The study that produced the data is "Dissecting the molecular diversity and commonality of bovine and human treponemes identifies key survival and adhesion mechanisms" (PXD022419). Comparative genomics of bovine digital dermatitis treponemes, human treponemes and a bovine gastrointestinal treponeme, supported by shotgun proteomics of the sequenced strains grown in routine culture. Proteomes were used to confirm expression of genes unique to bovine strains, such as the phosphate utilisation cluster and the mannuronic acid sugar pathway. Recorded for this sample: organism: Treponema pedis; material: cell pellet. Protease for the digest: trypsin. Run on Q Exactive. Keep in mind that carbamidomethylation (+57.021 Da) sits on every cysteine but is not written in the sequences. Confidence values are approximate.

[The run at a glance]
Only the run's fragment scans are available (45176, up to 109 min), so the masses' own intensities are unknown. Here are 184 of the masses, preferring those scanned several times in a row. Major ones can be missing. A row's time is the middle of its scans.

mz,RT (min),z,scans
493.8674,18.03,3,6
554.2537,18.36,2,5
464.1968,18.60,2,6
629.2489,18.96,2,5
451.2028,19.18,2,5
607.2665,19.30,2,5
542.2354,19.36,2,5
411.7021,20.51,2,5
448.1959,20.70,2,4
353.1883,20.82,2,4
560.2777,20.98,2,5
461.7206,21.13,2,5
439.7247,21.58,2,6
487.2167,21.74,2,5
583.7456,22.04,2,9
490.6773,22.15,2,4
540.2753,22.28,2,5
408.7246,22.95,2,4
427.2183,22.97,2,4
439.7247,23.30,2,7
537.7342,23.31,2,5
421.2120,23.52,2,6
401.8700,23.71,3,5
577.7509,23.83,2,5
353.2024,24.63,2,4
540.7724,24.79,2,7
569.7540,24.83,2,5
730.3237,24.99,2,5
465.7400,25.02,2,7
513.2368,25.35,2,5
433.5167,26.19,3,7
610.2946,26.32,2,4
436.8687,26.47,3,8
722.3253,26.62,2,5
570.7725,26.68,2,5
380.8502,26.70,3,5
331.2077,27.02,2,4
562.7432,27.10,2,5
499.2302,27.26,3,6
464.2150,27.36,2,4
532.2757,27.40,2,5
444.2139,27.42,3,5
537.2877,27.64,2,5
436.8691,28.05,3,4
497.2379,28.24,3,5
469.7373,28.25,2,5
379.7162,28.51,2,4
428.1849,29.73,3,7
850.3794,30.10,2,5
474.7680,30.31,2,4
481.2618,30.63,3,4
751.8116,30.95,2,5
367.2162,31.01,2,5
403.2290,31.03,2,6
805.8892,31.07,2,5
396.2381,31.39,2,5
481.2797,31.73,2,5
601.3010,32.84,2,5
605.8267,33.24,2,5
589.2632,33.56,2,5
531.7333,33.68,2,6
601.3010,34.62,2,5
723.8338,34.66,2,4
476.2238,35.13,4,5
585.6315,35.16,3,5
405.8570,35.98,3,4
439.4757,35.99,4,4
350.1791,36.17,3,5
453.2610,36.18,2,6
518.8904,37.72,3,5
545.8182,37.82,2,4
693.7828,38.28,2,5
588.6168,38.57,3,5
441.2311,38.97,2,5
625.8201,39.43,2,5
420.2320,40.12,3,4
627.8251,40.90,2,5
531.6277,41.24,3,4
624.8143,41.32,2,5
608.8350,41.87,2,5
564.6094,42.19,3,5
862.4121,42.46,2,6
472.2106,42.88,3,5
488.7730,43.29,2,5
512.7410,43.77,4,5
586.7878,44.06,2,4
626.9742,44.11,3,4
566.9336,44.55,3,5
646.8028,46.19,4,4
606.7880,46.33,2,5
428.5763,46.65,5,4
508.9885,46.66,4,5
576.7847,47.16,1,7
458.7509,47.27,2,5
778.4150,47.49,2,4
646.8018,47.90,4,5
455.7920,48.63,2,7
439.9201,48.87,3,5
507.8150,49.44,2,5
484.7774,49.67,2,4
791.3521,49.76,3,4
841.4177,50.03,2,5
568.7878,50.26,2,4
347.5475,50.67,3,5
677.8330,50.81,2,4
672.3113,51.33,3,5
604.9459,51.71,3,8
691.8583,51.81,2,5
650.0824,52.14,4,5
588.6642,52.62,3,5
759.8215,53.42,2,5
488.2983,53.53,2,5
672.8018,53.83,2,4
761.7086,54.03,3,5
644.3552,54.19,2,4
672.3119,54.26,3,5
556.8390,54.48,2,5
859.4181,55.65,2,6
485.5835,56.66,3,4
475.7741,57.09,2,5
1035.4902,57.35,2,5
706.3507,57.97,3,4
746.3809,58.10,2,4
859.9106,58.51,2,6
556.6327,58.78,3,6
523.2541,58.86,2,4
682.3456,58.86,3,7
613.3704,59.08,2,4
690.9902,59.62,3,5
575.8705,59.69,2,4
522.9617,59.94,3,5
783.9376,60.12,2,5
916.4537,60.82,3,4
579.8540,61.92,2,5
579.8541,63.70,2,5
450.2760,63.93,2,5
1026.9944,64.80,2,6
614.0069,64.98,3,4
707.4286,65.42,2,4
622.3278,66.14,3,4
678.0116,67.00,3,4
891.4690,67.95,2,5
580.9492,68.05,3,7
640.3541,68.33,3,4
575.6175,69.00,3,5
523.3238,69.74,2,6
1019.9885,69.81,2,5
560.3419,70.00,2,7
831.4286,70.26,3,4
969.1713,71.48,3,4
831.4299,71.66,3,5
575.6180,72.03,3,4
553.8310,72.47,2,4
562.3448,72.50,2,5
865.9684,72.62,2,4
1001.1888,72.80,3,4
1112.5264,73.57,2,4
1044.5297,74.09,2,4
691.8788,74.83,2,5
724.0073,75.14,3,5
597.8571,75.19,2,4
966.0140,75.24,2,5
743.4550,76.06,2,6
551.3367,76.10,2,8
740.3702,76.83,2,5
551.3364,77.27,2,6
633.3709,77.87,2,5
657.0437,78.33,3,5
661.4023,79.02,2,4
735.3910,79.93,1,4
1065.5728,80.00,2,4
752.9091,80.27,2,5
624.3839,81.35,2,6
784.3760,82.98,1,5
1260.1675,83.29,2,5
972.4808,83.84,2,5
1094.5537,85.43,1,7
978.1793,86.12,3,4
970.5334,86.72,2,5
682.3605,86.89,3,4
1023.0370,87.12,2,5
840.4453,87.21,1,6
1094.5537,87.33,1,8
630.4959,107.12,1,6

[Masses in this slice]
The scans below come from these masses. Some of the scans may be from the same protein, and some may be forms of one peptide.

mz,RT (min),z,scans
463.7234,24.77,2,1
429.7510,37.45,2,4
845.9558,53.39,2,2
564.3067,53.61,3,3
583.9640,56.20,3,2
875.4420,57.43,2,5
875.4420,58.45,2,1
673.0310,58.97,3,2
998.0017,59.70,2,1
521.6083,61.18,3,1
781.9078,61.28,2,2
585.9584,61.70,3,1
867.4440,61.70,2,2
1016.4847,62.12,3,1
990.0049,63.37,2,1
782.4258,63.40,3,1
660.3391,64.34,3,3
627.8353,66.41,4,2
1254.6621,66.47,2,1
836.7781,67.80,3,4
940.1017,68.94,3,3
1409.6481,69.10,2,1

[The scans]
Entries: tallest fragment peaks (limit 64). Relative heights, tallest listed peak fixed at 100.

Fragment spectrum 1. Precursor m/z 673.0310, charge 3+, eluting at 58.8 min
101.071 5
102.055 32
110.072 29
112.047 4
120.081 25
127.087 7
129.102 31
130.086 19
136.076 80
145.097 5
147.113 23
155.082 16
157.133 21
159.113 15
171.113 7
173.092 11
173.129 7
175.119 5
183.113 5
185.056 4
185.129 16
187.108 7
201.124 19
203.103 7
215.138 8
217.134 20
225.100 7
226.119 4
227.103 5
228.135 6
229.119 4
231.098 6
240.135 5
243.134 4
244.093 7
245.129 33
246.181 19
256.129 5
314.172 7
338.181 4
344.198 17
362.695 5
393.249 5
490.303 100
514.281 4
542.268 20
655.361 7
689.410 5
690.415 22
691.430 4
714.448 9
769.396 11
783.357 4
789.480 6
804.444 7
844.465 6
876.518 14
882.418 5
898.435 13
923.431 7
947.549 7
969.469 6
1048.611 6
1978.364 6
Possible peptides: {"ISHGFLNEATASVSLPFVK": "99%"}
Matched peaks:
101.071 5 none
102.055 32 Imm-E
110.072 29 Imm-H
112.047 4 none
120.081 25 Imm-F
127.087 7 none
129.102 31 y1-18
130.086 19 y1-17
136.076 80 none
145.097 5 internal-AT-28
147.113 23 y1
155.082 16 internal-AT-18
157.133 21 none
159.113 15 internal-SV-28
171.113 7 none
173.092 11 internal-AT
173.129 7 a2
175.119 5 none
183.113 5 b2-18
185.056 4 none
185.129 16 none
187.108 7 internal-SV
201.124 19 b2
203.103 7 none
215.138 8 none
217.134 20 internal-PF-28
225.100 7 internal-SH
226.119 4 none
227.103 5 none
228.135 6 internal-LN
229.119 4 none
231.098 6 none
240.135 5 none
243.134 4 none
244.093 7 internal-NE
245.129 33 internal-PF
246.181 19 y2
256.129 5 none
314.172 7 none
338.181 4 b3
344.198 17 internal-PFV
362.695 5 none
393.249 5 y3
490.303 100 y4
514.281 4 none
542.268 20 b5
655.361 7 b6
689.410 5 none
690.415 22 y6
691.430 4 none
714.448 9 none
769.396 11 b7
783.357 4 none
789.480 6 y7
804.444 7 none
844.465 6 none
876.518 14 y8
882.418 5 none
898.435 13 b8
923.431 7 none
947.549 7 y9
969.469 6 b9
1048.611 6 y10
1978.364 6 none

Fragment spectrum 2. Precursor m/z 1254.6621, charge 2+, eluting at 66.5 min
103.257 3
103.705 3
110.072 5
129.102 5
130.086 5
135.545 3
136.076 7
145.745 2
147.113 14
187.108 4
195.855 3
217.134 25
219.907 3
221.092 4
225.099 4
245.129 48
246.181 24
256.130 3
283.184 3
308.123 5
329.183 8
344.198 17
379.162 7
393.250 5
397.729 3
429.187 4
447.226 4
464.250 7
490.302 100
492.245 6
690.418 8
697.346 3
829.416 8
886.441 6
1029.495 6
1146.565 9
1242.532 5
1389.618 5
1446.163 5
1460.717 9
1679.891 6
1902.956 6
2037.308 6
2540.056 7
Compared with scan 1, the neutral mass is about 491.24 Da heavier. Shared peaks include that scan's y1, y2, y3, y4 and y6. Shifted by that mass: scan 1's b3 to 829.416 (b8 here), b9 to 1460.717 (b14 here).
Possible peptides: {"YGSALISHGFLNEATASVSLPFVK": "99%"}
Matched peaks:
103.257 3 none
103.705 3 none
110.072 5 Imm-H
129.102 5 y1-18
130.086 5 y1-17
135.545 3 none
136.076 7 Imm-Y
145.745 2 none
147.113 14 y1
187.108 4 internal-SV
195.855 3 none
217.134 25 internal-PF-28
219.907 3 none
221.092 4 b2
225.099 4 internal-SH
245.129 48 internal-PF
246.181 24 y2
256.130 3 none
283.184 3 none
308.123 5 b3
329.183 8 internal-GSAL
344.198 17 internal-PFV
379.162 7 b4
393.250 5 y3
397.729 3 none
429.187 4 internal-SHGF
447.226 4 none
464.250 7 a5
490.302 100 y4
492.245 6 b5
690.418 8 y6
697.346 3 none
829.416 8 b8
886.441 6 b9
1029.495 6 none
1146.565 9 none
1242.532 5 none
1389.618 5 none
1446.163 5 none
1460.717 9 b14
1679.891 6 y16
1902.956 6 none
2037.308 6 none
2540.056 7 none

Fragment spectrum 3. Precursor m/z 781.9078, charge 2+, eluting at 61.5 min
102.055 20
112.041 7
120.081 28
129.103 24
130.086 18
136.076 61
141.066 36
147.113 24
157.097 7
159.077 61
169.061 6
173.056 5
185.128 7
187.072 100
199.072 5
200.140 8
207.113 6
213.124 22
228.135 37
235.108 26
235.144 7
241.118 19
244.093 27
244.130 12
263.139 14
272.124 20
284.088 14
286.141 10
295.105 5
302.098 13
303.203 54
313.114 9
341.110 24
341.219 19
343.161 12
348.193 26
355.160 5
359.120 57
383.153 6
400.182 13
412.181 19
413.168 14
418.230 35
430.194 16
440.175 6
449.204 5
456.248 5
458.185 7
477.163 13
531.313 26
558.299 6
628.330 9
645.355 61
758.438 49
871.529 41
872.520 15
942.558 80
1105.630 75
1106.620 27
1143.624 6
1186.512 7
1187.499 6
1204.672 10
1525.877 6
Possible peptides: {"GEGDVYALINLDGVK": "99%"}
Matched peaks:
102.055 20 Imm-E
112.041 7 none
120.081 28 none
129.103 24 y1-18
130.086 18 y1-17
136.076 61 Imm-Y
141.066 36 none
147.113 24 y1
157.097 7 internal-GV
159.077 61 a2
169.061 6 b2-18
173.056 5 internal-GD
185.128 7 internal-AL
187.072 100 b2
199.072 5 none
200.140 8 internal-IN-28
207.113 6 internal-YA-28
213.124 22 none
228.135 37 internal-IN
235.108 26 internal-YA
235.144 7 internal-VY-28
241.118 19 none
244.093 27 b3
244.130 12 none
263.139 14 internal-VY
272.124 20 internal-GDV
284.088 14 internal-EGD-18
286.141 10 internal-LDG
295.105 5 none
302.098 13 internal-EGD
303.203 54 y3
313.114 9 none
341.110 24 b4-18
341.219 19 internal-LIN
343.161 12 internal-NLD
348.193 26 internal-YAL
355.160 5 none
359.120 57 b4
383.153 6 none
400.182 13 internal-NLDG
412.181 19 none
413.168 14 none
418.230 35 y4
430.194 16 a5
440.175 6 b5-18
449.204 5 internal-DVYA
456.248 5 internal-INLD
458.185 7 b5
477.163 13 none
531.313 26 y5
558.299 6 none
628.330 9 y6-17
645.355 61 y6
758.438 49 y7
871.529 41 y8
872.520 15 none
942.558 80 y9
1105.630 75 y10
1106.620 27 none
1143.624 6 none
1186.512 7 none
1187.499 6 none
1204.672 10 y11
1525.877 6 none

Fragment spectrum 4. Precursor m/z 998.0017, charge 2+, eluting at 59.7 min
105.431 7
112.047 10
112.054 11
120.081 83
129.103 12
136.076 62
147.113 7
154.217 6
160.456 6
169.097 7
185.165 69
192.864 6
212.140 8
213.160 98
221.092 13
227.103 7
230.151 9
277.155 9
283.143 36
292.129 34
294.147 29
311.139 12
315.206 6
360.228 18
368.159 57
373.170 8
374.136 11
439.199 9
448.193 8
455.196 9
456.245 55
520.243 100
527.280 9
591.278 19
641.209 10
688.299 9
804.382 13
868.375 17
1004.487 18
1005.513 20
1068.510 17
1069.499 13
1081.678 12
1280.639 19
Possible peptides: {"IVFYGAYITVYNAPEM[Oxidation]K": "99%"}
Matched peaks:
105.431 7 none
112.047 10 none
112.054 11 none
120.081 83 Imm-F
129.103 12 y1-18
136.076 62 Imm-Y
147.113 7 y1
154.217 6 none
160.456 6 none
169.097 7 internal-AP
185.165 69 a2
192.864 6 none
212.140 8 none
213.160 98 b2
221.092 13 internal-YG
227.103 7 internal-PE
230.151 9 y2-64
277.155 9 internal-YI
283.143 36 internal-FY-28
292.129 34 internal-YGA
294.147 29 y2
311.139 12 internal-FY
315.206 6 none
360.228 18 b3
368.159 57 internal-FYG
373.170 8 none
374.136 11 internal-PEM[Oxidation]
439.199 9 internal-FYGA
448.193 8 none
455.196 9 none
456.245 55 y4-64
520.243 100 y4
527.280 9 y5-64
591.278 19 y5
641.209 10 none
688.299 9 y6-17
804.382 13 none
868.375 17 y7
1004.487 18 none
1005.513 20 none
1068.510 17 y9
1069.499 13 none
1081.678 12 none
1280.639 19 none

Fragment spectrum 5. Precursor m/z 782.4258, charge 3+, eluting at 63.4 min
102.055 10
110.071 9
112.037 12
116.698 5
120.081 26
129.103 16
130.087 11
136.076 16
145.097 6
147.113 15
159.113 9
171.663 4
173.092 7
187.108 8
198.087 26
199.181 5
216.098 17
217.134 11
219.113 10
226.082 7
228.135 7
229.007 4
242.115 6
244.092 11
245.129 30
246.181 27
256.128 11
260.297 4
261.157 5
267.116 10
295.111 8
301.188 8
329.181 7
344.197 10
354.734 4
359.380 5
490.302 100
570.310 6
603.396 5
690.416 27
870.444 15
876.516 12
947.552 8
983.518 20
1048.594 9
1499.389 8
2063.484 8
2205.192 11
Compared with scan 2, the neutral mass is about 163.05 Da lighter. The peaks in common include scan 2's y1, y2, y4 and y6.
Possible peptides: {"GSALISHGFLNEATASVSLPFVK": "99%"}
Matched peaks:
102.055 10 Imm-E
110.071 9 Imm-H
112.037 12 none
116.698 5 none
120.081 26 Imm-F
129.103 16 y1-18
130.087 11 y1-17
136.076 16 none
145.097 6 internal-AT-28
147.113 15 y1
159.113 9 internal-SV-28
171.663 4 none
173.092 7 internal-AT
187.108 8 internal-SV
198.087 26 b3-18
199.181 5 none
216.098 17 b3
217.134 11 internal-PF-28
219.113 10 none
226.082 7 internal-NE-18
228.135 7 internal-LN
229.007 4 none
242.115 6 none
244.092 11 internal-NE
245.129 30 internal-PF
246.181 27 y2
256.128 11 none
260.297 4 none
261.157 5 internal-FL
267.116 10 none
295.111 8 none
301.188 8 a4
329.181 7 b4
344.197 10 internal-PFV
354.734 4 none
359.380 5 none
490.302 100 y4
570.310 6 none
603.396 5 none
690.416 27 y6
870.444 15 b9
876.516 12 y8
947.552 8 y9
983.518 20 b10
1048.594 9 y10
1499.389 8 none
2063.484 8 none
2205.192 11 none

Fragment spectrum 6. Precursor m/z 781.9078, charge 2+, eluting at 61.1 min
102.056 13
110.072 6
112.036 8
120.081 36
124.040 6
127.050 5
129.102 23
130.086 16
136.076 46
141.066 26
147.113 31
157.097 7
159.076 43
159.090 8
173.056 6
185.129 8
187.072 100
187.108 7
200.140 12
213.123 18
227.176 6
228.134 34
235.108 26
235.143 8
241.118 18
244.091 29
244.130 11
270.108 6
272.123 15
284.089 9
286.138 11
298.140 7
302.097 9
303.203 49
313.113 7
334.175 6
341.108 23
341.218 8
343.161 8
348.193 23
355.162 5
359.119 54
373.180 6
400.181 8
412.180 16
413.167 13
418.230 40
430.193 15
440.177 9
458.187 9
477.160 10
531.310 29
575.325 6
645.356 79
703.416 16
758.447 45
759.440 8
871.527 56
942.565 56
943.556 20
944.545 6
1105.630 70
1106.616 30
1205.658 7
Same precursor as scan 3 and at about the same time. The peaks in common include that scan's y3, y4, y5, y6, y7, y8, y9 and y10.
Possible peptides: {"GEGDVYALINLDGVK": "99%"}
Matched peaks:
102.056 13 Imm-E
110.072 6 none
112.036 8 none
120.081 36 none
124.040 6 none
127.050 5 none
129.102 23 y1-18
130.086 16 y1-17
136.076 46 Imm-Y
141.066 26 none
147.113 31 y1
157.097 7 internal-GV
159.076 43 a2
159.090 8 none
173.056 6 internal-GD
185.129 8 internal-AL
187.072 100 b2
187.108 7 none
200.140 12 internal-IN-28
213.123 18 none
227.176 6 internal-LI
228.134 34 internal-IN
235.108 26 internal-YA
235.143 8 none
241.118 18 none
244.091 29 b3
244.130 11 none
270.108 6 none
272.123 15 internal-GDV
284.089 9 internal-EGD-18
286.138 11 internal-LDG
298.140 7 none
302.097 9 internal-EGD
303.203 49 y3
313.113 7 none
334.175 6 internal-VYA
341.108 23 b4-18
341.218 8 internal-LIN
343.161 8 internal-NLD
348.193 23 internal-YAL
355.162 5 none
359.119 54 b4
373.180 6 none
400.181 8 internal-NLDG
412.180 16 none
413.167 13 none
418.230 40 y4
430.193 15 a5
440.177 9 b5-18
458.187 9 b5
477.160 10 none
531.310 29 y5
575.325 6 none
645.356 79 y6
703.416 16 none
758.447 45 y7
759.440 8 none
871.527 56 y8
942.565 56 y9
943.556 20 none
944.545 6 none
1105.630 70 y10
1106.616 30 none
1205.658 7 none

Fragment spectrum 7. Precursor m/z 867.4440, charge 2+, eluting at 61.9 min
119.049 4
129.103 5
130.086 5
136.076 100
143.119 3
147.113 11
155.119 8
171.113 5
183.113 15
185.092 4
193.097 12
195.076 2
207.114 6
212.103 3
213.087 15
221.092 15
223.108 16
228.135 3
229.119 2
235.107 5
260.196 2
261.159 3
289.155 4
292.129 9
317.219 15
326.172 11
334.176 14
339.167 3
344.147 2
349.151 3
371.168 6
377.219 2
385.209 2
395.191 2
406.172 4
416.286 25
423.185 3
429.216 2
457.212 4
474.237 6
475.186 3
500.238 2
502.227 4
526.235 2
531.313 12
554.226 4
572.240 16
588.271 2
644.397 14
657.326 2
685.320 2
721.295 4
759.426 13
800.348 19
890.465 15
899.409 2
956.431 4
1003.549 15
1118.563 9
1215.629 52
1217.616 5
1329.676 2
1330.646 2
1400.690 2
Possible peptides: {"IGYANPDLMDLDVGIK": "99%"}
Matched peaks:
119.049 4 none
129.103 5 y1-18
130.086 5 y1-17
136.076 100 Imm-Y
143.119 3 a2
147.113 11 y1
155.119 8 none
171.113 5 b2
183.113 15 none
185.092 4 internal-PD-28
193.097 12 internal-GY-28
195.076 2 none
207.114 6 internal-YA-28
212.103 3 internal-NP
213.087 15 internal-PD
221.092 15 internal-GY
223.108 16 none
228.135 3 none
229.119 2 internal-DL
235.107 5 internal-YA
260.196 2 y2
261.159 3 none
289.155 4 none
292.129 9 internal-GYA
317.219 15 y3
326.172 11 internal-PDL
334.176 14 b3
339.167 3 none
344.147 2 internal-DLD
349.151 3 internal-YAN
371.168 6 none
377.219 2 none
385.209 2 internal-LDVG
395.191 2 none
406.172 4 internal-GYAN
416.286 25 y4
423.185 3 none
429.216 2 none
457.212 4 internal-PDLM
474.237 6 none
475.186 3 internal-DLMD
500.238 2 none
502.227 4 b5-17
526.235 2 none
531.313 12 y5
554.226 4 none
572.240 16 internal-PDLMD
588.271 2 none
644.397 14 y6
657.326 2 none
685.320 2 internal-PDLMDL
721.295 4 none
759.426 13 y7
800.348 19 none
890.465 15 y8
899.409 2 none
956.431 4 none
1003.549 15 y9
1118.563 9 none
1215.629 52 y11
1217.616 5 none
1329.676 2 y12
1330.646 2 none
1400.690 2 none

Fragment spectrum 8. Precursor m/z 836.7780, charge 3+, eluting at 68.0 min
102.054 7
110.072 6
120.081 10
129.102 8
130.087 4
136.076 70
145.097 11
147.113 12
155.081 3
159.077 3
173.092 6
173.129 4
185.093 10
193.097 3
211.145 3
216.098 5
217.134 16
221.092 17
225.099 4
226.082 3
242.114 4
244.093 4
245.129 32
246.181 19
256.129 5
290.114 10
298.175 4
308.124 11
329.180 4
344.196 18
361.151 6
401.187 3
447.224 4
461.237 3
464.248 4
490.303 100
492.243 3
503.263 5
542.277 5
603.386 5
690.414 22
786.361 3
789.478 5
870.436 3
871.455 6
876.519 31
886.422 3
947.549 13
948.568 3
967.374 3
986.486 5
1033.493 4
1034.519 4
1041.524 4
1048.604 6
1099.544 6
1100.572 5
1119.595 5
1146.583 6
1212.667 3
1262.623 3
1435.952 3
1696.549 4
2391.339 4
The same neutral mass as scan 2, in a different charge state. The peaks in common include that scan's b2, b3, b5, y1, y2, y4 and y6.
Possible peptides: {"YGSALISHGFLNEATASVSLPFVK": "99%"}
Matched peaks:
102.054 7 Imm-E
110.072 6 Imm-H
120.081 10 Imm-F
129.102 8 y1-18
130.087 4 y1-17
136.076 70 Imm-Y
145.097 11 internal-AT-28
147.113 12 y1
155.081 3 internal-AT-18
159.077 3 internal-SA
173.092 6 internal-AT
173.129 4 none
185.093 10 none
193.097 3 a2
211.145 3 internal-LP
216.098 5 internal-GSA
217.134 16 internal-PF-28
221.092 17 b2
225.099 4 internal-SH
226.082 3 internal-NE-18
242.114 4 none
244.093 4 internal-NE
245.129 32 internal-PF
246.181 19 y2
256.129 5 none
290.114 10 b3-18
298.175 4 internal-SLP
308.124 11 b3
329.180 4 internal-GSAL
344.196 18 internal-PFV
361.151 6 b4-18
401.187 3 none
447.224 4 none
461.237 3 none
464.248 4 a5
490.303 100 y4
492.243 3 b5
503.263 5 none
542.277 5 none
603.386 5 y5
690.414 22 y6
786.361 3 none
789.478 5 y7
870.436 3 none
871.455 6 none
876.519 31 y8
886.422 3 none
947.549 13 y9
948.568 3 none
967.374 3 none
986.486 5 none
1033.493 4 b10
1034.519 4 none
1041.524 4 none
1048.604 6 y10
1099.544 6 none
1100.572 5 none
1119.595 5 none
1146.583 6 b11
1212.667 3 none
1262.623 3 none
1435.952 3 none
1696.549 4 none
2391.339 4 none

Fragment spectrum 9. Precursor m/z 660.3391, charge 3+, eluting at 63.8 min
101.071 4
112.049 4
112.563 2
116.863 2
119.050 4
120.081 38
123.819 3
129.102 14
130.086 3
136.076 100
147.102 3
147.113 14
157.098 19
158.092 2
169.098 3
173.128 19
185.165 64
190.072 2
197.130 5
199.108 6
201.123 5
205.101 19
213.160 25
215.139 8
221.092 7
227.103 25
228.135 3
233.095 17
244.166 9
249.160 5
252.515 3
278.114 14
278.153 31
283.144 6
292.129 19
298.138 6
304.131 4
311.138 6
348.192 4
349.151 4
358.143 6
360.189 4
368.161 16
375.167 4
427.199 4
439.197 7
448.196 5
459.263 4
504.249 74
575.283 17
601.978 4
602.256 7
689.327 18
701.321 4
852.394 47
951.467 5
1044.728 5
Relative to scan 4, this peptide measures about 15.99 Da lighter. Shared peaks include scan 4's b2 and y1. Moved by the same mass: that scan's y2 to 278.153, y4 to 504.249, y5 to 575.283, y7 to 852.394.
Possible peptides: {"IVFYGAYITVYNAPEMK": "99%"}
Matched peaks:
101.071 4 none
112.049 4 none
112.563 2 none
116.863 2 none
119.050 4 none
120.081 38 Imm-F
123.819 3 none
129.102 14 y1-18
130.086 3 y1-17
136.076 100 Imm-Y
147.102 3 none
147.113 14 y1
157.098 19 none
158.092 2 none
169.098 3 internal-AP
173.128 19 internal-TV-28
185.165 64 a2
190.072 2 none
197.130 5 internal-IT-18
199.108 6 internal-PE-28
201.123 5 internal-TV
205.101 19 none
213.160 25 b2
215.139 8 internal-IT
221.092 7 internal-YG
227.103 25 internal-PE
228.135 3 none
233.095 17 none
244.166 9 none
249.160 5 none
252.515 3 none
278.114 14 internal-YN
278.153 31 y2
283.144 6 internal-FY-28
292.129 19 internal-YGA
298.138 6 internal-APE
304.131 4 none
311.138 6 internal-FY
348.192 4 internal-AYI
349.151 4 internal-YNA
358.143 6 internal-PEM
360.189 4 none
368.161 16 internal-FYG
375.167 4 none
427.199 4 none
439.197 7 internal-FYGA
448.196 5 none
459.263 4 none
504.249 74 y4
575.283 17 y5
601.978 4 none
602.256 7 none
689.327 18 y6
701.321 4 none
852.394 47 y7
951.467 5 y8
1044.728 5 none

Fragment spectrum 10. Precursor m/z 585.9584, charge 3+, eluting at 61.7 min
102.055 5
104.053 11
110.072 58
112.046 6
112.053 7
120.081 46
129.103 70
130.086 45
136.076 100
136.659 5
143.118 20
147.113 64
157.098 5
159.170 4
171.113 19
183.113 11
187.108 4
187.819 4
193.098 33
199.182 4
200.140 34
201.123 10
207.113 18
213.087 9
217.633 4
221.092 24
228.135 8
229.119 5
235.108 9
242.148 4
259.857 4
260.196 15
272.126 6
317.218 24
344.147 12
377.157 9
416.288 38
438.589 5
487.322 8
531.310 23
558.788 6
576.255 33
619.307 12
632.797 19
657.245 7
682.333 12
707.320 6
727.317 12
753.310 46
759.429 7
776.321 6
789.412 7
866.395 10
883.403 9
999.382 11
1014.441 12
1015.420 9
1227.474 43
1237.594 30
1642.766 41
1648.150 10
Relative to scan 7, this peptide measures about 21.98 Da heavier. Recurring here: that scan's b2, y1, y2, y3, y4, y5 and y7. Shifted by that mass: that scan's y11 to 1237.594.
Possible peptides: {"IGYANPDLMDLDVGIK and a sodium ion in place of a proton (+21.982 Da), position not fixed by the fragments": "90%"}
Matched peaks:
102.055 5 none
104.053 11 Imm-M
110.072 58 none
112.046 6 none
112.053 7 none
120.081 46 none
129.103 70 y1-18
130.086 45 y1-17
136.076 100 Imm-Y
136.659 5 none
143.118 20 a2
147.113 64 y1
157.098 5 internal-VG
159.170 4 none
171.113 19 b2
183.113 11 none
187.108 4 none
187.819 4 none
193.098 33 internal-GY-28
199.182 4 none
200.140 34 none
201.123 10 internal-DL-28
207.113 18 internal-YA-28
213.087 9 none
217.633 4 none
221.092 24 internal-GY
228.135 8 none
229.119 5 internal-DL
235.108 9 internal-YA
242.148 4 none
259.857 4 none
260.196 15 y2
272.126 6 none
317.218 24 y3
344.147 12 internal-DLD
377.157 9 none
416.288 38 y4
438.589 5 none
487.322 8 none
531.310 23 y5
558.788 6 none
576.255 33 none
619.307 12 y11^2
632.797 19 none
657.245 7 none
682.333 12 none
707.320 6 none
727.317 12 none
753.310 46 b7
759.429 7 y7
776.321 6 none
789.412 7 none
866.395 10 b8
883.403 9 none
999.382 11 none
1014.441 12 none
1015.420 9 none
1227.474 43 none
1237.594 30 y11
1642.766 41 y15
1648.150 10 none

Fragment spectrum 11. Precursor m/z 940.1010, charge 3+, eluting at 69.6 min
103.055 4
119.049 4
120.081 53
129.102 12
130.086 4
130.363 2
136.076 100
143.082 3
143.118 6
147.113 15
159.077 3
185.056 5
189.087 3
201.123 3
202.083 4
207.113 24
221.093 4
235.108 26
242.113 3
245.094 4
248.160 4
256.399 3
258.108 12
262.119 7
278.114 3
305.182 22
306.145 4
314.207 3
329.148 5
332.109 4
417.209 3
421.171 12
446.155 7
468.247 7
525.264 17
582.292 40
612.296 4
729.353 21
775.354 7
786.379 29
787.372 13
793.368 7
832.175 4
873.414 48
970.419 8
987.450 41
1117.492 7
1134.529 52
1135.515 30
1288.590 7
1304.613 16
Possible peptides: {"YAADATSLINDDN[Deamidated]FGIFNSGFGGYGTK at M+2": "55%", "YAADATSLIN[Deamidated]DDNFGIFNSGFGGYGTK at M+2": "30%"}
Matched peaks under the best match:
103.055 4 none
119.049 4 none
120.081 53 Imm-F
129.102 12 y1-18
130.086 4 y1-17
130.363 2 none
136.076 100 Imm-Y
143.082 3 internal-AA
143.118 6 none
147.113 15 y1
159.077 3 internal-GT
185.056 5 none
189.087 3 internal-TS
201.123 3 internal-SL
202.083 4 internal-NS
207.113 24 a2
221.093 4 internal-GY
235.108 26 b2
242.113 3 none
245.094 4 none
248.160 4 y2
256.399 3 none
258.108 12 internal-AAD
262.119 7 internal-FN
278.114 3 internal-GGY
305.182 22 y3
306.145 4 b3
314.207 3 internal-SLI
329.148 5 internal-AADA
332.109 4 none
417.209 3 none
421.171 12 b4
446.155 7 none
468.247 7 y4
525.264 17 y5
582.292 40 y6
612.296 4 none
729.353 21 y7
775.354 7 b8-18
786.379 29 y8
787.372 13 none
793.368 7 b8
832.175 4 none
873.414 48 y9
970.419 8 y10-17
987.450 41 y10
1117.492 7 y11-17
1134.529 52 y11
1135.515 30 b11
1288.590 7 none
1304.613 16 y13

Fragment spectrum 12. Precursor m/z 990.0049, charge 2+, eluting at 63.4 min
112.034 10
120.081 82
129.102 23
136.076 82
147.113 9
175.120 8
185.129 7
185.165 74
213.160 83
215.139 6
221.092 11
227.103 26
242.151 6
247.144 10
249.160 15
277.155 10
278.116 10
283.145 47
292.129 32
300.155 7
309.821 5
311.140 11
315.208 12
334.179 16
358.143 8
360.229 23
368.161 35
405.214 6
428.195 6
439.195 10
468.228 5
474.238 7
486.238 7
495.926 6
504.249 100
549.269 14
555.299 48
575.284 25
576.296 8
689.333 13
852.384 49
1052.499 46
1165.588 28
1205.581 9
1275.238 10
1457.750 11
The same neutral mass as scan 9, at another charge and at about the same time. The peaks in common include that scan's b2, y1, y4, y5, y6 and y7.
Possible peptides: {"IVFYGAYITVYNAPEMK": "99%"}
Matched peaks:
112.034 10 none
120.081 82 Imm-F
129.102 23 y1-18
136.076 82 Imm-Y
147.113 9 y1
175.120 8 none
185.129 7 none
185.165 74 a2
213.160 83 b2
215.139 6 internal-IT
221.092 11 internal-YG
227.103 26 internal-PE
242.151 6 none
247.144 10 internal-VF
249.160 15 internal-YI-28
277.155 10 internal-YI
278.116 10 none
283.145 47 internal-FY-28
292.129 32 internal-YGA
300.155 7 none
309.821 5 none
311.140 11 internal-FY
315.208 12 none
334.179 16 none
358.143 8 internal-PEM
360.229 23 b3
368.161 35 internal-FYG
405.214 6 internal-GAYI
428.195 6 none
439.195 10 internal-FYGA
468.228 5 none
474.238 7 none
486.238 7 y4-18
495.926 6 none
504.249 100 y4
549.269 14 none
555.299 48 none
575.284 25 y5
576.296 8 none
689.333 13 y6
852.384 49 y7
1052.499 46 y9
1165.588 28 y10
1205.581 9 none
1275.238 10 none
1457.750 11 b13-18

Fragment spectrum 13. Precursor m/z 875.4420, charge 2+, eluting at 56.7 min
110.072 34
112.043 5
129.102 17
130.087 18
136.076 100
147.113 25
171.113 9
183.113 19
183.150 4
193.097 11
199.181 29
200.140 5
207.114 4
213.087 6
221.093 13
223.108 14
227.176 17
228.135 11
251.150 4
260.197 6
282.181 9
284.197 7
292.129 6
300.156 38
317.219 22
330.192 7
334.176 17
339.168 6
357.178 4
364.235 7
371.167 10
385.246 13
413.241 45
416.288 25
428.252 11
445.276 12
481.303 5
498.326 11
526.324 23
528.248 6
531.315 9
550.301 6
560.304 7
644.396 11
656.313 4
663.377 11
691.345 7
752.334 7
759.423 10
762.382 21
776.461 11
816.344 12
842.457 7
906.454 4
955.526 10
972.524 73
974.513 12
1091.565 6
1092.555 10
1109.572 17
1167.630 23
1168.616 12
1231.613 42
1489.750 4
Relative to scan 7, the neutral mass is about 16.00 Da heavier. Recurring here: that scan's b3, y1, y2, y3, y4, y5, y6 and y7. Shifted by that mass: scan 7's y8 to 906.454, y11 to 1231.613.
Possible peptides: {"IGYANPDLM[Oxidation]DLDVGIK": "99%"}
Matched peaks:
110.072 34 none
112.043 5 none
129.102 17 y1-18
130.087 18 y1-17
136.076 100 Imm-Y
147.113 25 y1
171.113 9 b2
183.113 19 none
183.150 4 none
193.097 11 none
199.181 29 none
200.140 5 none
207.114 4 none
213.087 6 none
221.093 13 none
223.108 14 none
227.176 17 none
228.135 11 none
251.150 4 none
260.197 6 y2
282.181 9 none
284.197 7 none
292.129 6 internal-GYA
300.156 38 none
317.219 22 y3
330.192 7 none
334.176 17 b3
339.168 6 none
357.178 4 none
364.235 7 none
371.167 10 none
385.246 13 none
413.241 45 none
416.288 25 y4
428.252 11 none
445.276 12 none
481.303 5 none
498.326 11 none
526.324 23 none
528.248 6 none
531.315 9 y5
550.301 6 none
560.304 7 none
644.396 11 y6
656.313 4 none
663.377 11 none
691.345 7 none
752.334 7 none
759.423 10 y7
762.382 21 none
776.461 11 none
816.344 12 none
842.457 7 y8-64
906.454 4 y8
955.526 10 none
972.524 73 none
974.513 12 none
1091.565 6 none
1092.555 10 none
1109.572 17 none
1167.630 23 y11-64
1168.616 12 none
1231.613 42 y11
1489.750 4 none
Probable co-eluting peptide: ILGELIHPIAMDQGLK [z=2] - b2 227.176, b3 284.197, b4 413.241, y4 445.276, b5 526.324, y5 560.304, y6 691.345, y7 762.382, y9 972.524, y10 1109.572

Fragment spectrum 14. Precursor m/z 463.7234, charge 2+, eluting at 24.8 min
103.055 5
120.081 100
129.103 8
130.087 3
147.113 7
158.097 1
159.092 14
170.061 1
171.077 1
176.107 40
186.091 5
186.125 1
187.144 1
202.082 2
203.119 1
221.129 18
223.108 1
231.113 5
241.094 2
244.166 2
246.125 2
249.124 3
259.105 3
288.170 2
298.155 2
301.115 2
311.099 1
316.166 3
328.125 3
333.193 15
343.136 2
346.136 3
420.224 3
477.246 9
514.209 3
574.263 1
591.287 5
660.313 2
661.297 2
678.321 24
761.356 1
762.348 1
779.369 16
Possible peptides: {"FTSNGSWK": "99%"}
Matched peaks:
103.055 5 none
120.081 100 Imm-F
129.103 8 y1-18
130.087 3 y1-17
147.113 7 y1
158.097 1 none
159.092 14 Imm-W
170.061 1 none
171.077 1 none
176.107 40 none
186.091 5 none
186.125 1 none
187.144 1 none
202.082 2 internal-SN
203.119 1 none
221.129 18 a2
223.108 1 none
231.113 5 b2-18
241.094 2 internal-SNG-18
244.166 2 none
246.125 2 none
249.124 3 b2
259.105 3 internal-SNG
288.170 2 none
298.155 2 none
301.115 2 none
311.099 1 none
316.166 3 y2-17
328.125 3 none
333.193 15 y2
343.136 2 none
346.136 3 internal-SNGS
420.224 3 y3
477.246 9 y4
514.209 3 none
574.263 1 y5-17
591.287 5 y5
660.313 2 y6-18
661.297 2 y6-17
678.321 24 y6
761.356 1 y7-18
762.348 1 y7-17
779.369 16 y7

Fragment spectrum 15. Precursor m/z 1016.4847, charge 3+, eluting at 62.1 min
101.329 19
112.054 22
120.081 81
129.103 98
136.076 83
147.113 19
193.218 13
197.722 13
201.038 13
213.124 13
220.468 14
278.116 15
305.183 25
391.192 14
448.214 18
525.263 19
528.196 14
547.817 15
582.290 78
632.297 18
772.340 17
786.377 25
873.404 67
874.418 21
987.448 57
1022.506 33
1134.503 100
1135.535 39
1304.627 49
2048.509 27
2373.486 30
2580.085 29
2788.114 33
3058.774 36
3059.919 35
Possible peptides: {"TKYAADATSLINDDNFGIFNSGFGGYGTK at M+3": "85%"}
Matched peaks:
101.329 19 none
112.054 22 none
120.081 81 Imm-F
129.103 98 y1-18
136.076 83 Imm-Y
147.113 19 y1
193.218 13 none
197.722 13 none
201.038 13 none
213.124 13 b2-17
220.468 14 none
278.116 15 none
305.183 25 y3
391.192 14 none
448.214 18 none
525.263 19 y5
528.196 14 none
547.817 15 none
582.290 78 y6
632.297 18 b6-18
772.340 17 none
786.377 25 y8
873.404 67 y9
874.418 21 none
987.448 57 y10
1022.506 33 b10
1134.503 100 y11
1135.535 39 none
1304.627 49 y13
2048.509 27 none
2373.486 30 none
2580.085 29 none
2788.114 33 none
3058.774 36 none
3059.919 35 none

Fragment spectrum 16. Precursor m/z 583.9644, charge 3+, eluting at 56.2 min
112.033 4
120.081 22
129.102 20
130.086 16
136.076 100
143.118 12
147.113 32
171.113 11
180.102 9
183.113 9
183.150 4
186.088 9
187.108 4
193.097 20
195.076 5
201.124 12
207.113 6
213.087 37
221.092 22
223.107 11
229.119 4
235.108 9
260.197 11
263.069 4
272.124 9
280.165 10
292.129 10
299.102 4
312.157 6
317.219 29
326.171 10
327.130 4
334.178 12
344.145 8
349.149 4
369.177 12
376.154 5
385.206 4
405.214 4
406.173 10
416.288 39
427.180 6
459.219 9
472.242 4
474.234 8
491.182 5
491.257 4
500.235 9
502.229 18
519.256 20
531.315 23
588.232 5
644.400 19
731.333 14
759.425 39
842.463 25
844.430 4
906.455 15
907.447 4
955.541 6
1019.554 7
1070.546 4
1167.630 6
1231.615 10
The same neutral mass as scan 13, at another charge. Shared peaks include scan 13's y2, y3, y4, y5, y6, y7, y8 and y11.
Possible peptides: {"IGYANPDLM[Oxidation]DLDVGIK": "99%"}
Matched peaks:
112.033 4 none
120.081 22 none
129.102 20 y1-18
130.086 16 y1-17
136.076 100 Imm-Y
143.118 12 a2
147.113 32 y1
171.113 11 b2
180.102 9 none
183.113 9 none
183.150 4 none
186.088 9 internal-AN
187.108 4 none
193.097 20 internal-GY-28
195.076 5 none
201.124 12 internal-DL-28
207.113 6 internal-YA-28
213.087 37 internal-PD
221.092 22 internal-GY
223.107 11 none
229.119 4 internal-DL
235.108 9 internal-YA
260.197 11 y2
263.069 4 internal-M[Oxidation]D
272.124 9 internal-DVG
280.165 10 none
292.129 10 internal-GYA
299.102 4 none
312.157 6 none
317.219 29 y3
326.171 10 internal-PDL
327.130 4 internal-NPD
334.178 12 b3
344.145 8 internal-DLD
349.149 4 internal-YAN
369.177 12 none
376.154 5 internal-DLM[Oxidation]
385.206 4 internal-LDVG
405.214 4 b4
406.173 10 internal-GYAN
416.288 39 y4
427.180 6 none
459.219 9 none
472.242 4 none
474.234 8 none
491.182 5 internal-DLM[Oxidation]D
491.257 4 none
500.235 9 none
502.229 18 b5-17
519.256 20 b5
531.315 23 y5
588.232 5 internal-PDLM[Oxidation]D
644.400 19 y6
731.333 14 b7
759.425 39 y7
842.463 25 y8-64
844.430 4 b8
906.455 15 y8
907.447 4 none
955.541 6 y9-64
1019.554 7 y9
1070.546 4 none
1167.630 6 y11-64
1231.615 10 y11

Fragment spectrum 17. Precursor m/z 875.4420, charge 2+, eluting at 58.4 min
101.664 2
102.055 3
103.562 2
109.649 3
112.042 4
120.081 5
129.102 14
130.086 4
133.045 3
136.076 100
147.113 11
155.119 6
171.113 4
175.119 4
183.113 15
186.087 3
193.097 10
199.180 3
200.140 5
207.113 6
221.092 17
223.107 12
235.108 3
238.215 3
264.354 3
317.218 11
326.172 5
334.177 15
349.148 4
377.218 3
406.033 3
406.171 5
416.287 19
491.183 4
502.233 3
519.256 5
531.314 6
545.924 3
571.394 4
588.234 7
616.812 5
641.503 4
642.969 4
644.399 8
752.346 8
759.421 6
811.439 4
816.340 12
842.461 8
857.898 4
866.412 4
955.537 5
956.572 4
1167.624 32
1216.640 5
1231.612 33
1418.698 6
Same precursor as scan 13, but 2 min later. Shared peaks include scan 13's b2, b3, y1, y3, y4, y5, y6 and y7.
Possible peptides: {"IGYANPDLM[Oxidation]DLDVGIK": "99%"}
Matched peaks:
101.664 2 none
102.055 3 none
103.562 2 none
109.649 3 none
112.042 4 none
120.081 5 none
129.102 14 y1-18
130.086 4 y1-17
133.045 3 none
136.076 100 Imm-Y
147.113 11 y1
155.119 6 none
171.113 4 b2
175.119 4 none
183.113 15 none
186.087 3 internal-AN
193.097 10 internal-GY-28
199.180 3 none
200.140 5 none
207.113 6 internal-YA-28
221.092 17 internal-GY
223.107 12 none
235.108 3 internal-YA
238.215 3 none
264.354 3 none
317.218 11 y3
326.172 5 internal-PDL
334.177 15 b3
349.148 4 internal-YAN
377.218 3 none
406.033 3 none
406.171 5 internal-GYAN
416.287 19 y4
491.183 4 internal-DLM[Oxidation]D
502.233 3 b5-17
519.256 5 b5
531.314 6 y5
545.924 3 none
571.394 4 none
588.234 7 internal-PDLM[Oxidation]D
616.812 5 none
641.503 4 none
642.969 4 none
644.399 8 y6
752.346 8 none
759.421 6 y7
811.439 4 none
816.340 12 none
842.461 8 y8-64
857.898 4 none
866.412 4 none
955.537 5 none
956.572 4 none
1167.624 32 y11-64
1216.640 5 none
1231.612 33 none
1418.698 6 none

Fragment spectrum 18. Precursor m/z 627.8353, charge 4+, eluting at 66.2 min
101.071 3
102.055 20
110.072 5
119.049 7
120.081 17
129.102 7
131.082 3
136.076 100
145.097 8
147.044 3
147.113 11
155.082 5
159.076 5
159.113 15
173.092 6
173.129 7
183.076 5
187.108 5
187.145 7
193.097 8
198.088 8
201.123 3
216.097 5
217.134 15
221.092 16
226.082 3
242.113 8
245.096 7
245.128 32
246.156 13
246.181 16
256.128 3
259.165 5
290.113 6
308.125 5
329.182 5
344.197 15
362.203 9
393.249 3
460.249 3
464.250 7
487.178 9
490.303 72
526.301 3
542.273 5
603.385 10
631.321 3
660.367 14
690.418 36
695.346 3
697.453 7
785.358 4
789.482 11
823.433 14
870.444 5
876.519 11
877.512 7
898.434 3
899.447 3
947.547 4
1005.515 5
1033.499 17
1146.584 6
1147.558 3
Same neutral mass as scan 8, at another charge, but 2 min earlier. Recurring here: that scan's y1, y2, y4, y5, y6, y7, y8 and y9.
Possible peptides: {"YGSALISHGFLNEATASVSLPFVK": "99%"}
Matched peaks:
101.071 3 none
102.055 20 Imm-E
110.072 5 Imm-H
119.049 7 none
120.081 17 Imm-F
129.102 7 y1-18
131.082 3 internal-SA-28
136.076 100 Imm-Y
145.097 8 internal-AT-28
147.044 3 none
147.113 11 y1
155.082 5 internal-AT-18
159.076 5 internal-SA
159.113 15 internal-SV-28
173.092 6 internal-AT
173.129 7 internal-IS-28
183.076 5 none
187.108 5 internal-SV
187.145 7 none
193.097 8 a2
198.088 8 internal-GSA-18
201.123 3 internal-IS
216.097 5 internal-GSA
217.134 15 internal-PF-28
221.092 16 b2
226.082 3 none
242.113 8 none
245.096 7 none
245.128 32 internal-PF
246.156 13 none
246.181 16 y2
256.128 3 none
259.165 5 none
290.113 6 b3-18
308.125 5 b3
329.182 5 internal-GSAL
344.197 15 internal-PFV
362.203 9 none
393.249 3 y3
460.249 3 none
464.250 7 none
487.178 9 none
490.303 72 y4
526.301 3 none
542.273 5 none
603.385 10 y5
631.321 3 none
660.367 14 none
690.418 36 y6
695.346 3 b13^2
697.453 7 none
785.358 4 none
789.482 11 y7
823.433 14 none
870.444 5 none
876.519 11 y8
877.512 7 none
898.434 3 none
899.447 3 none
947.547 4 y9
1005.515 5 a10
1033.499 17 b10
1146.584 6 b11
1147.558 3 none

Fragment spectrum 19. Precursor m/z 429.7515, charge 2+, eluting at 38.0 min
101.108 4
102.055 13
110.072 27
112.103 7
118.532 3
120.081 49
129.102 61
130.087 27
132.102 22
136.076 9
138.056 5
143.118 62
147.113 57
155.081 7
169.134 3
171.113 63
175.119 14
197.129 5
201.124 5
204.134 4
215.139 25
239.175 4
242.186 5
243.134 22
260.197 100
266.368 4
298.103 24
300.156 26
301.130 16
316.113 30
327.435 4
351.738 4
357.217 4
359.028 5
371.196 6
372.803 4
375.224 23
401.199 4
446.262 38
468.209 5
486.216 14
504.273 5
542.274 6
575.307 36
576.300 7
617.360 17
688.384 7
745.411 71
Possible peptides: {"LGLEADLK": "99%"}
Matched peaks:
101.108 4 Imm-K
102.055 13 Imm-E
110.072 27 none
112.103 7 none
118.532 3 none
120.081 49 none
129.102 61 y1-18
130.087 27 y1-17
132.102 22 none
136.076 9 none
138.056 5 none
143.118 62 a2
147.113 57 y1
155.081 7 none
169.134 3 none
171.113 63 b2
175.119 14 none
197.129 5 none
201.124 5 none
204.134 4 none
215.139 25 internal-LE-28
239.175 4 none
242.186 5 y2-18
243.134 22 internal-LE
260.197 100 y2
266.368 4 none
298.103 24 internal-EAD-18
300.156 26 internal-GLE
301.130 16 none
316.113 30 internal-EAD
327.435 4 none
351.738 4 none
357.217 4 y3-18
359.028 5 none
371.196 6 internal-GLEA
372.803 4 none
375.224 23 y3
401.199 4 none
446.262 38 y4
468.209 5 none
486.216 14 none
504.273 5 none
542.274 6 none
575.307 36 y5
576.300 7 none
617.360 17 none
688.384 7 y6
745.411 71 y7

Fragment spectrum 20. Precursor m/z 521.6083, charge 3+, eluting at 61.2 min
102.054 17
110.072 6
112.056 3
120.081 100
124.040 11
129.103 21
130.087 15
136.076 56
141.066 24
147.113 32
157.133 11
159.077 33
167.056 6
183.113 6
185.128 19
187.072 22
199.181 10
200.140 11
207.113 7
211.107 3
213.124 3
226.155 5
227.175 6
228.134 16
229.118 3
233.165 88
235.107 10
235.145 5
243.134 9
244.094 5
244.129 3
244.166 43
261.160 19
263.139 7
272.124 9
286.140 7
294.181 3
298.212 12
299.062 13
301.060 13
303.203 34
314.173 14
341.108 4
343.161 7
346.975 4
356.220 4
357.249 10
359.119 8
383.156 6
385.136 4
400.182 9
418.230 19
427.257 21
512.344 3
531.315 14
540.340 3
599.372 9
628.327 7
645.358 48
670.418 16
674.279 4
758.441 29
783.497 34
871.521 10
The same neutral mass as scan 3, at another charge and at about the same time. Shared peaks include scan 3's b4, y1, y3, y4, y5, y6, y7 and y8.
Possible peptides: {"GEGDVYALINLDGVK": "99%"}
Matched peaks:
102.054 17 Imm-E
110.072 6 none
112.056 3 none
120.081 100 none
124.040 11 none
129.103 21 y1-18
130.087 15 y1-17
136.076 56 Imm-Y
141.066 24 none
147.113 32 y1
157.133 11 none
159.077 33 a2
167.056 6 none
183.113 6 none
185.128 19 none
187.072 22 b2
199.181 10 none
200.140 11 none
207.113 7 none
211.107 3 none
213.124 3 none
226.155 5 none
227.175 6 none
228.134 16 none
229.118 3 none
233.165 88 none
235.107 10 none
235.145 5 none
243.134 9 none
244.094 5 b3
244.129 3 none
244.166 43 none
261.160 19 none
263.139 7 none
272.124 9 internal-GDV
286.140 7 internal-LDG
294.181 3 none
298.212 12 internal-ALI
299.062 13 none
301.060 13 none
303.203 34 y3
314.173 14 none
341.108 4 b4-18
343.161 7 internal-NLD
346.975 4 none
356.220 4 none
357.249 10 none
359.119 8 b4
383.156 6 none
385.136 4 none
400.182 9 internal-NLDG
418.230 19 y4
427.257 21 y8-18^2
512.344 3 none
531.315 14 y5
540.340 3 none
599.372 9 none
628.327 7 y6-17
645.358 48 y6
670.418 16 none
674.279 4 b7-18
758.441 29 y7
783.497 34 none
871.521 10 y8

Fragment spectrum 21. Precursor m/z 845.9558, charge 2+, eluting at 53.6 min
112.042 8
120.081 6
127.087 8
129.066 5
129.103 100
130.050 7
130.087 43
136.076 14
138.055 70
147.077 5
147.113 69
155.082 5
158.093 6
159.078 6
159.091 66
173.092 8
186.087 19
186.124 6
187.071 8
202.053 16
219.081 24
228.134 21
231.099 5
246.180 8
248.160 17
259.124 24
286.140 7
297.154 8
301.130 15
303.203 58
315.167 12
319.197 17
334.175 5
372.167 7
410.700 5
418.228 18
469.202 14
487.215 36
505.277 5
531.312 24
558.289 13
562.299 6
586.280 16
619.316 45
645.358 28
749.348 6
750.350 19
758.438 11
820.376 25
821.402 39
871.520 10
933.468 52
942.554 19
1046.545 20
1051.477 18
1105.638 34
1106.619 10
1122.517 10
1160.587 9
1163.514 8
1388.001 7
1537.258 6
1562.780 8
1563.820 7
Compared with scan 20, this peptide measures about 128.09 Da heavier. Recurring here: that scan's y1, y3, y4, y5, y6, y7 and y8. Moved by the same mass: that scan's b2 to 315.167 (b3 here), b4 to 487.215 (b5 here).
Possible peptides: {"KGEGDVYALINLDGVK": "99%"}
Matched peaks:
112.042 8 none
120.081 6 none
127.087 8 none
129.066 5 none
129.103 100 y1-18
130.050 7 none
130.087 43 y1-17
136.076 14 Imm-Y
138.055 70 none
147.077 5 none
147.113 69 y1
155.082 5 none
158.093 6 none
159.078 6 none
159.091 66 none
173.092 8 none
186.087 19 none
186.124 6 b2
187.071 8 internal-GE
202.053 16 none
219.081 24 none
228.134 21 internal-IN
231.099 5 none
246.180 8 y2
248.160 17 none
259.124 24 none
286.140 7 internal-LDG
297.154 8 b3-18
301.130 15 none
303.203 58 y3
315.167 12 b3
319.197 17 none
334.175 5 internal-VYA
372.167 7 none
410.700 5 b8^2
418.228 18 y4
469.202 14 b5-18
487.215 36 b5
505.277 5 none
531.312 24 y5
558.289 13 a6
562.299 6 none
586.280 16 b6
619.316 45 none
645.358 28 y6
749.348 6 b7
750.350 19 none
758.438 11 y7
820.376 25 b8
821.402 39 none
871.520 10 y8
933.468 52 b9
942.554 19 y9
1046.545 20 b10
1051.477 18 none
1105.638 34 y10
1106.619 10 none
1122.517 10 none
1160.587 9 b11
1163.514 8 none
1388.001 7 none
1537.258 6 none
1562.780 8 y15
1563.820 7 none

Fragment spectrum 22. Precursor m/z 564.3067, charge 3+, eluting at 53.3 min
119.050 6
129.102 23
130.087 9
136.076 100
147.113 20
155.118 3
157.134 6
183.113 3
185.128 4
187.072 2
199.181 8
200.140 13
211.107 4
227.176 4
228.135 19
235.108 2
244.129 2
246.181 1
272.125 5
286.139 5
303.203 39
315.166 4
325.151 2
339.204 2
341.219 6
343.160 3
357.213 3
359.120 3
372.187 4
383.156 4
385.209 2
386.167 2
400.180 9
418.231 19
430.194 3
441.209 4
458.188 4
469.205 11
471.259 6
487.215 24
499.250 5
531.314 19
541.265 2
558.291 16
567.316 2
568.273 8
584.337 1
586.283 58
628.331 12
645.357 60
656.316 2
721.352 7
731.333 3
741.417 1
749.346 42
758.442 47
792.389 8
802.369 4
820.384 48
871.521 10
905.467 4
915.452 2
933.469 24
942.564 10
Same neutral mass as scan 21, in a different charge state and at about the same time. The peaks in common include that scan's y2, y3, y4, y5, y6, y7, y8 and y9.
Possible peptides: {"KGEGDVYALINLDGVK": "99%"}
Matched peaks:
119.050 6 none
129.102 23 y1-18
130.087 9 y1-17
136.076 100 Imm-Y
147.113 20 y1
155.118 3 none
157.134 6 internal-AL-28
183.113 3 none
185.128 4 internal-AL
187.072 2 internal-GE
199.181 8 internal-LI-28
200.140 13 internal-IN-28
211.107 4 none
227.176 4 internal-LI
228.135 19 internal-IN
235.108 2 b5-18^2
244.129 2 none
246.181 1 y2
272.125 5 internal-GDV
286.139 5 internal-LDG
303.203 39 y3
315.166 4 b3
325.151 2 none
339.204 2 none
341.219 6 internal-LIN
343.160 3 internal-NLD
357.213 3 none
359.120 3 internal-GEGD
372.187 4 b4
383.156 4 none
385.209 2 internal-LDGV
386.167 2 none
400.180 9 internal-NLDG
418.231 19 y4
430.194 3 none
441.209 4 none
458.188 4 none
469.205 11 b5-18
471.259 6 none
487.215 24 b5
499.250 5 none
531.314 19 y5
541.265 2 none
558.291 16 a6
567.316 2 none
568.273 8 b6-18
584.337 1 none
586.283 58 b6
628.331 12 y6-17
645.357 60 y6
656.316 2 none
721.352 7 a7
731.333 3 b7-18
741.417 1 y7-17
749.346 42 b7
758.442 47 y7
792.389 8 a8
802.369 4 b8-18
820.384 48 b8
871.521 10 y8
905.467 4 a9
915.452 2 b9-18
933.469 24 b9
942.564 10 y9

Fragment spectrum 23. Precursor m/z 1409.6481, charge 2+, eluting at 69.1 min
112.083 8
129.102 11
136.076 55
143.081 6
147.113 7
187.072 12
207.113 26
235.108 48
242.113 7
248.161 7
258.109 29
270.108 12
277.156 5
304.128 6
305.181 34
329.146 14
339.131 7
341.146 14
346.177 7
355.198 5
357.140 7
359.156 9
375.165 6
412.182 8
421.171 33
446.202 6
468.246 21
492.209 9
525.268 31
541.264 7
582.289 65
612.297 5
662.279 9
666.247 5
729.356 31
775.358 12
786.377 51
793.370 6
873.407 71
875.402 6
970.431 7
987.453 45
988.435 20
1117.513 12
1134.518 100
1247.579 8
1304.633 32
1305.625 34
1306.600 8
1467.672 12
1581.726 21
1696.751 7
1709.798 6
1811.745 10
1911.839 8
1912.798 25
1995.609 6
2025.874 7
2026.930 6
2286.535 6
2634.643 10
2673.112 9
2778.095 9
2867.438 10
Possible peptides: {"YAADATSLIN[Deamidated]DDNFGIFNSGFGGYGTK at M+2": "35%", "YAADATSLINDDN[Deamidated]FGIFNSGFGGYGTK at M+2": "30%", "YAADATSLINDDNFGIFNSGFGGYGTK at M+3": "20%"}
Matched peaks under the best match:
112.083 8 none
129.102 11 y1-18
136.076 55 Imm-Y
143.081 6 internal-AA
147.113 7 y1
187.072 12 internal-AD
207.113 26 a2
235.108 48 b2
242.113 7 none
248.161 7 y2
258.109 29 internal-AAD
270.108 12 none
277.156 5 none
304.128 6 none
305.181 34 y3
329.146 14 internal-AADA
339.131 7 none
341.146 14 none
346.177 7 none
355.198 5 none
357.140 7 none
359.156 9 internal-ADAT
375.165 6 none
412.182 8 none
421.171 33 b4
446.202 6 none
468.246 21 y4
492.209 9 b5
525.268 31 y5
541.264 7 none
582.289 65 y6
612.297 5 none
662.279 9 b7-18
666.247 5 none
729.356 31 y7
775.358 12 b8-18
786.377 51 y8
793.370 6 b8
873.407 71 y9
875.402 6 none
970.431 7 y10-17
987.453 45 y10
988.435 20 none
1117.513 12 none
1134.518 100 y11
1247.579 8 none
1304.633 32 y13
1305.625 34 y13 iso1
1306.600 8 none
1467.672 12 none
1581.726 21 none
1696.751 7 none
1709.798 6 none
1811.745 10 none
1911.839 8 none
1912.798 25 none
1995.609 6 none
2025.874 7 none
2026.930 6 none
2286.535 6 none
2634.643 10 none
2673.112 9 none
2778.095 9 none
2867.438 10 none

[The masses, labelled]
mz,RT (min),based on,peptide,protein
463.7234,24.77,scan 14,FTSNGSWK,Major outer sheath protein (S5ZXI9)
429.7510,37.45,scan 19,LGLEADLK,Major outer sheath protein (S5ZXI9)
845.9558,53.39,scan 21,KGEGDVYALINLDGVK,Major outer sheath protein (S5ZXI9)
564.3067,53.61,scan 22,KGEGDVYALINLDGVK,Major outer sheath protein (S5ZXI9)
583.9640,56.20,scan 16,IGYANPDLM[Oxidation]DLDVGIK,Major outer sheath protein (S5ZXI9)
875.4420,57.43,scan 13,IGYANPDLM[Oxidation]DLDVGIK,Major outer sheath protein (S5ZXI9)
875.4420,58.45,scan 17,IGYANPDLM[Oxidation]DLDVGIK,Major outer sheath protein (S5ZXI9)
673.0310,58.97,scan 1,ISHGFLNEATASVSLPFVK,Major outer sheath protein (S5ZXI9)
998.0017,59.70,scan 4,IVFYGAYITVYNAPEM[Oxidation]K,Major outer sheath protein (S5ZXI9)
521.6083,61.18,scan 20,GEGDVYALINLDGVK,Major outer sheath protein (S5ZXI9)
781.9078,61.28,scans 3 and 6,GEGDVYALINLDGVK,Major outer sheath protein (S5ZXI9)
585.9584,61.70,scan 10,IGYANPDLMDLDVGIK with a sodium ion in place of a proton (+21.982 Da) (unlocalised),Major outer sheath protein (S5ZXI9)
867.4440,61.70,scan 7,IGYANPDLMDLDVGIK,Major outer sheath protein (S5ZXI9)
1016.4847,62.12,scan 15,TKYAADATSLINDDNFGIFNSGFGGYGTK at M+3,Major outer sheath protein (S5ZXI9)
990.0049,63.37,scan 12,IVFYGAYITVYNAPEMK,Major outer sheath protein (S5ZXI9)
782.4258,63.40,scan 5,GSALISHGFLNEATASVSLPFVK,Major outer sheath protein (S5ZXI9)
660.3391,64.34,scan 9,IVFYGAYITVYNAPEMK,Major outer sheath protein (S5ZXI9)
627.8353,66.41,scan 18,YGSALISHGFLNEATASVSLPFVK,Major outer sheath protein (S5ZXI9)
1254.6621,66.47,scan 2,YGSALISHGFLNEATASVSLPFVK,Major outer sheath protein (S5ZXI9)
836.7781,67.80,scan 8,YGSALISHGFLNEATASVSLPFVK,Major outer sheath protein (S5ZXI9)
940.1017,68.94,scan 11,YAADATSLINDDN[Deamidated]FGIFNSGFGGYGTK at M+2 (uncertain),Major outer sheath protein (S5ZXI9)
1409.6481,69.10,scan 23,YAADATSLIN[Deamidated]DDNFGIFNSGFGGYGTK at M+2 (uncertain),Major outer sheath protein (S5ZXI9)

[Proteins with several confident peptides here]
- Scans 1, 2, 3, 4, 5, 6, 7, 8, 9, 10, 11, 12, 13, 14, 15, 16, 17, 18, 19, 20, 21, 22 and 23: 11 peptides of Major outer sheath protein (TPE_2758, S5ZXI9, Treponema pedis). These scans cover residues 37-60, 65-88 and 103-172 of its 553 residues.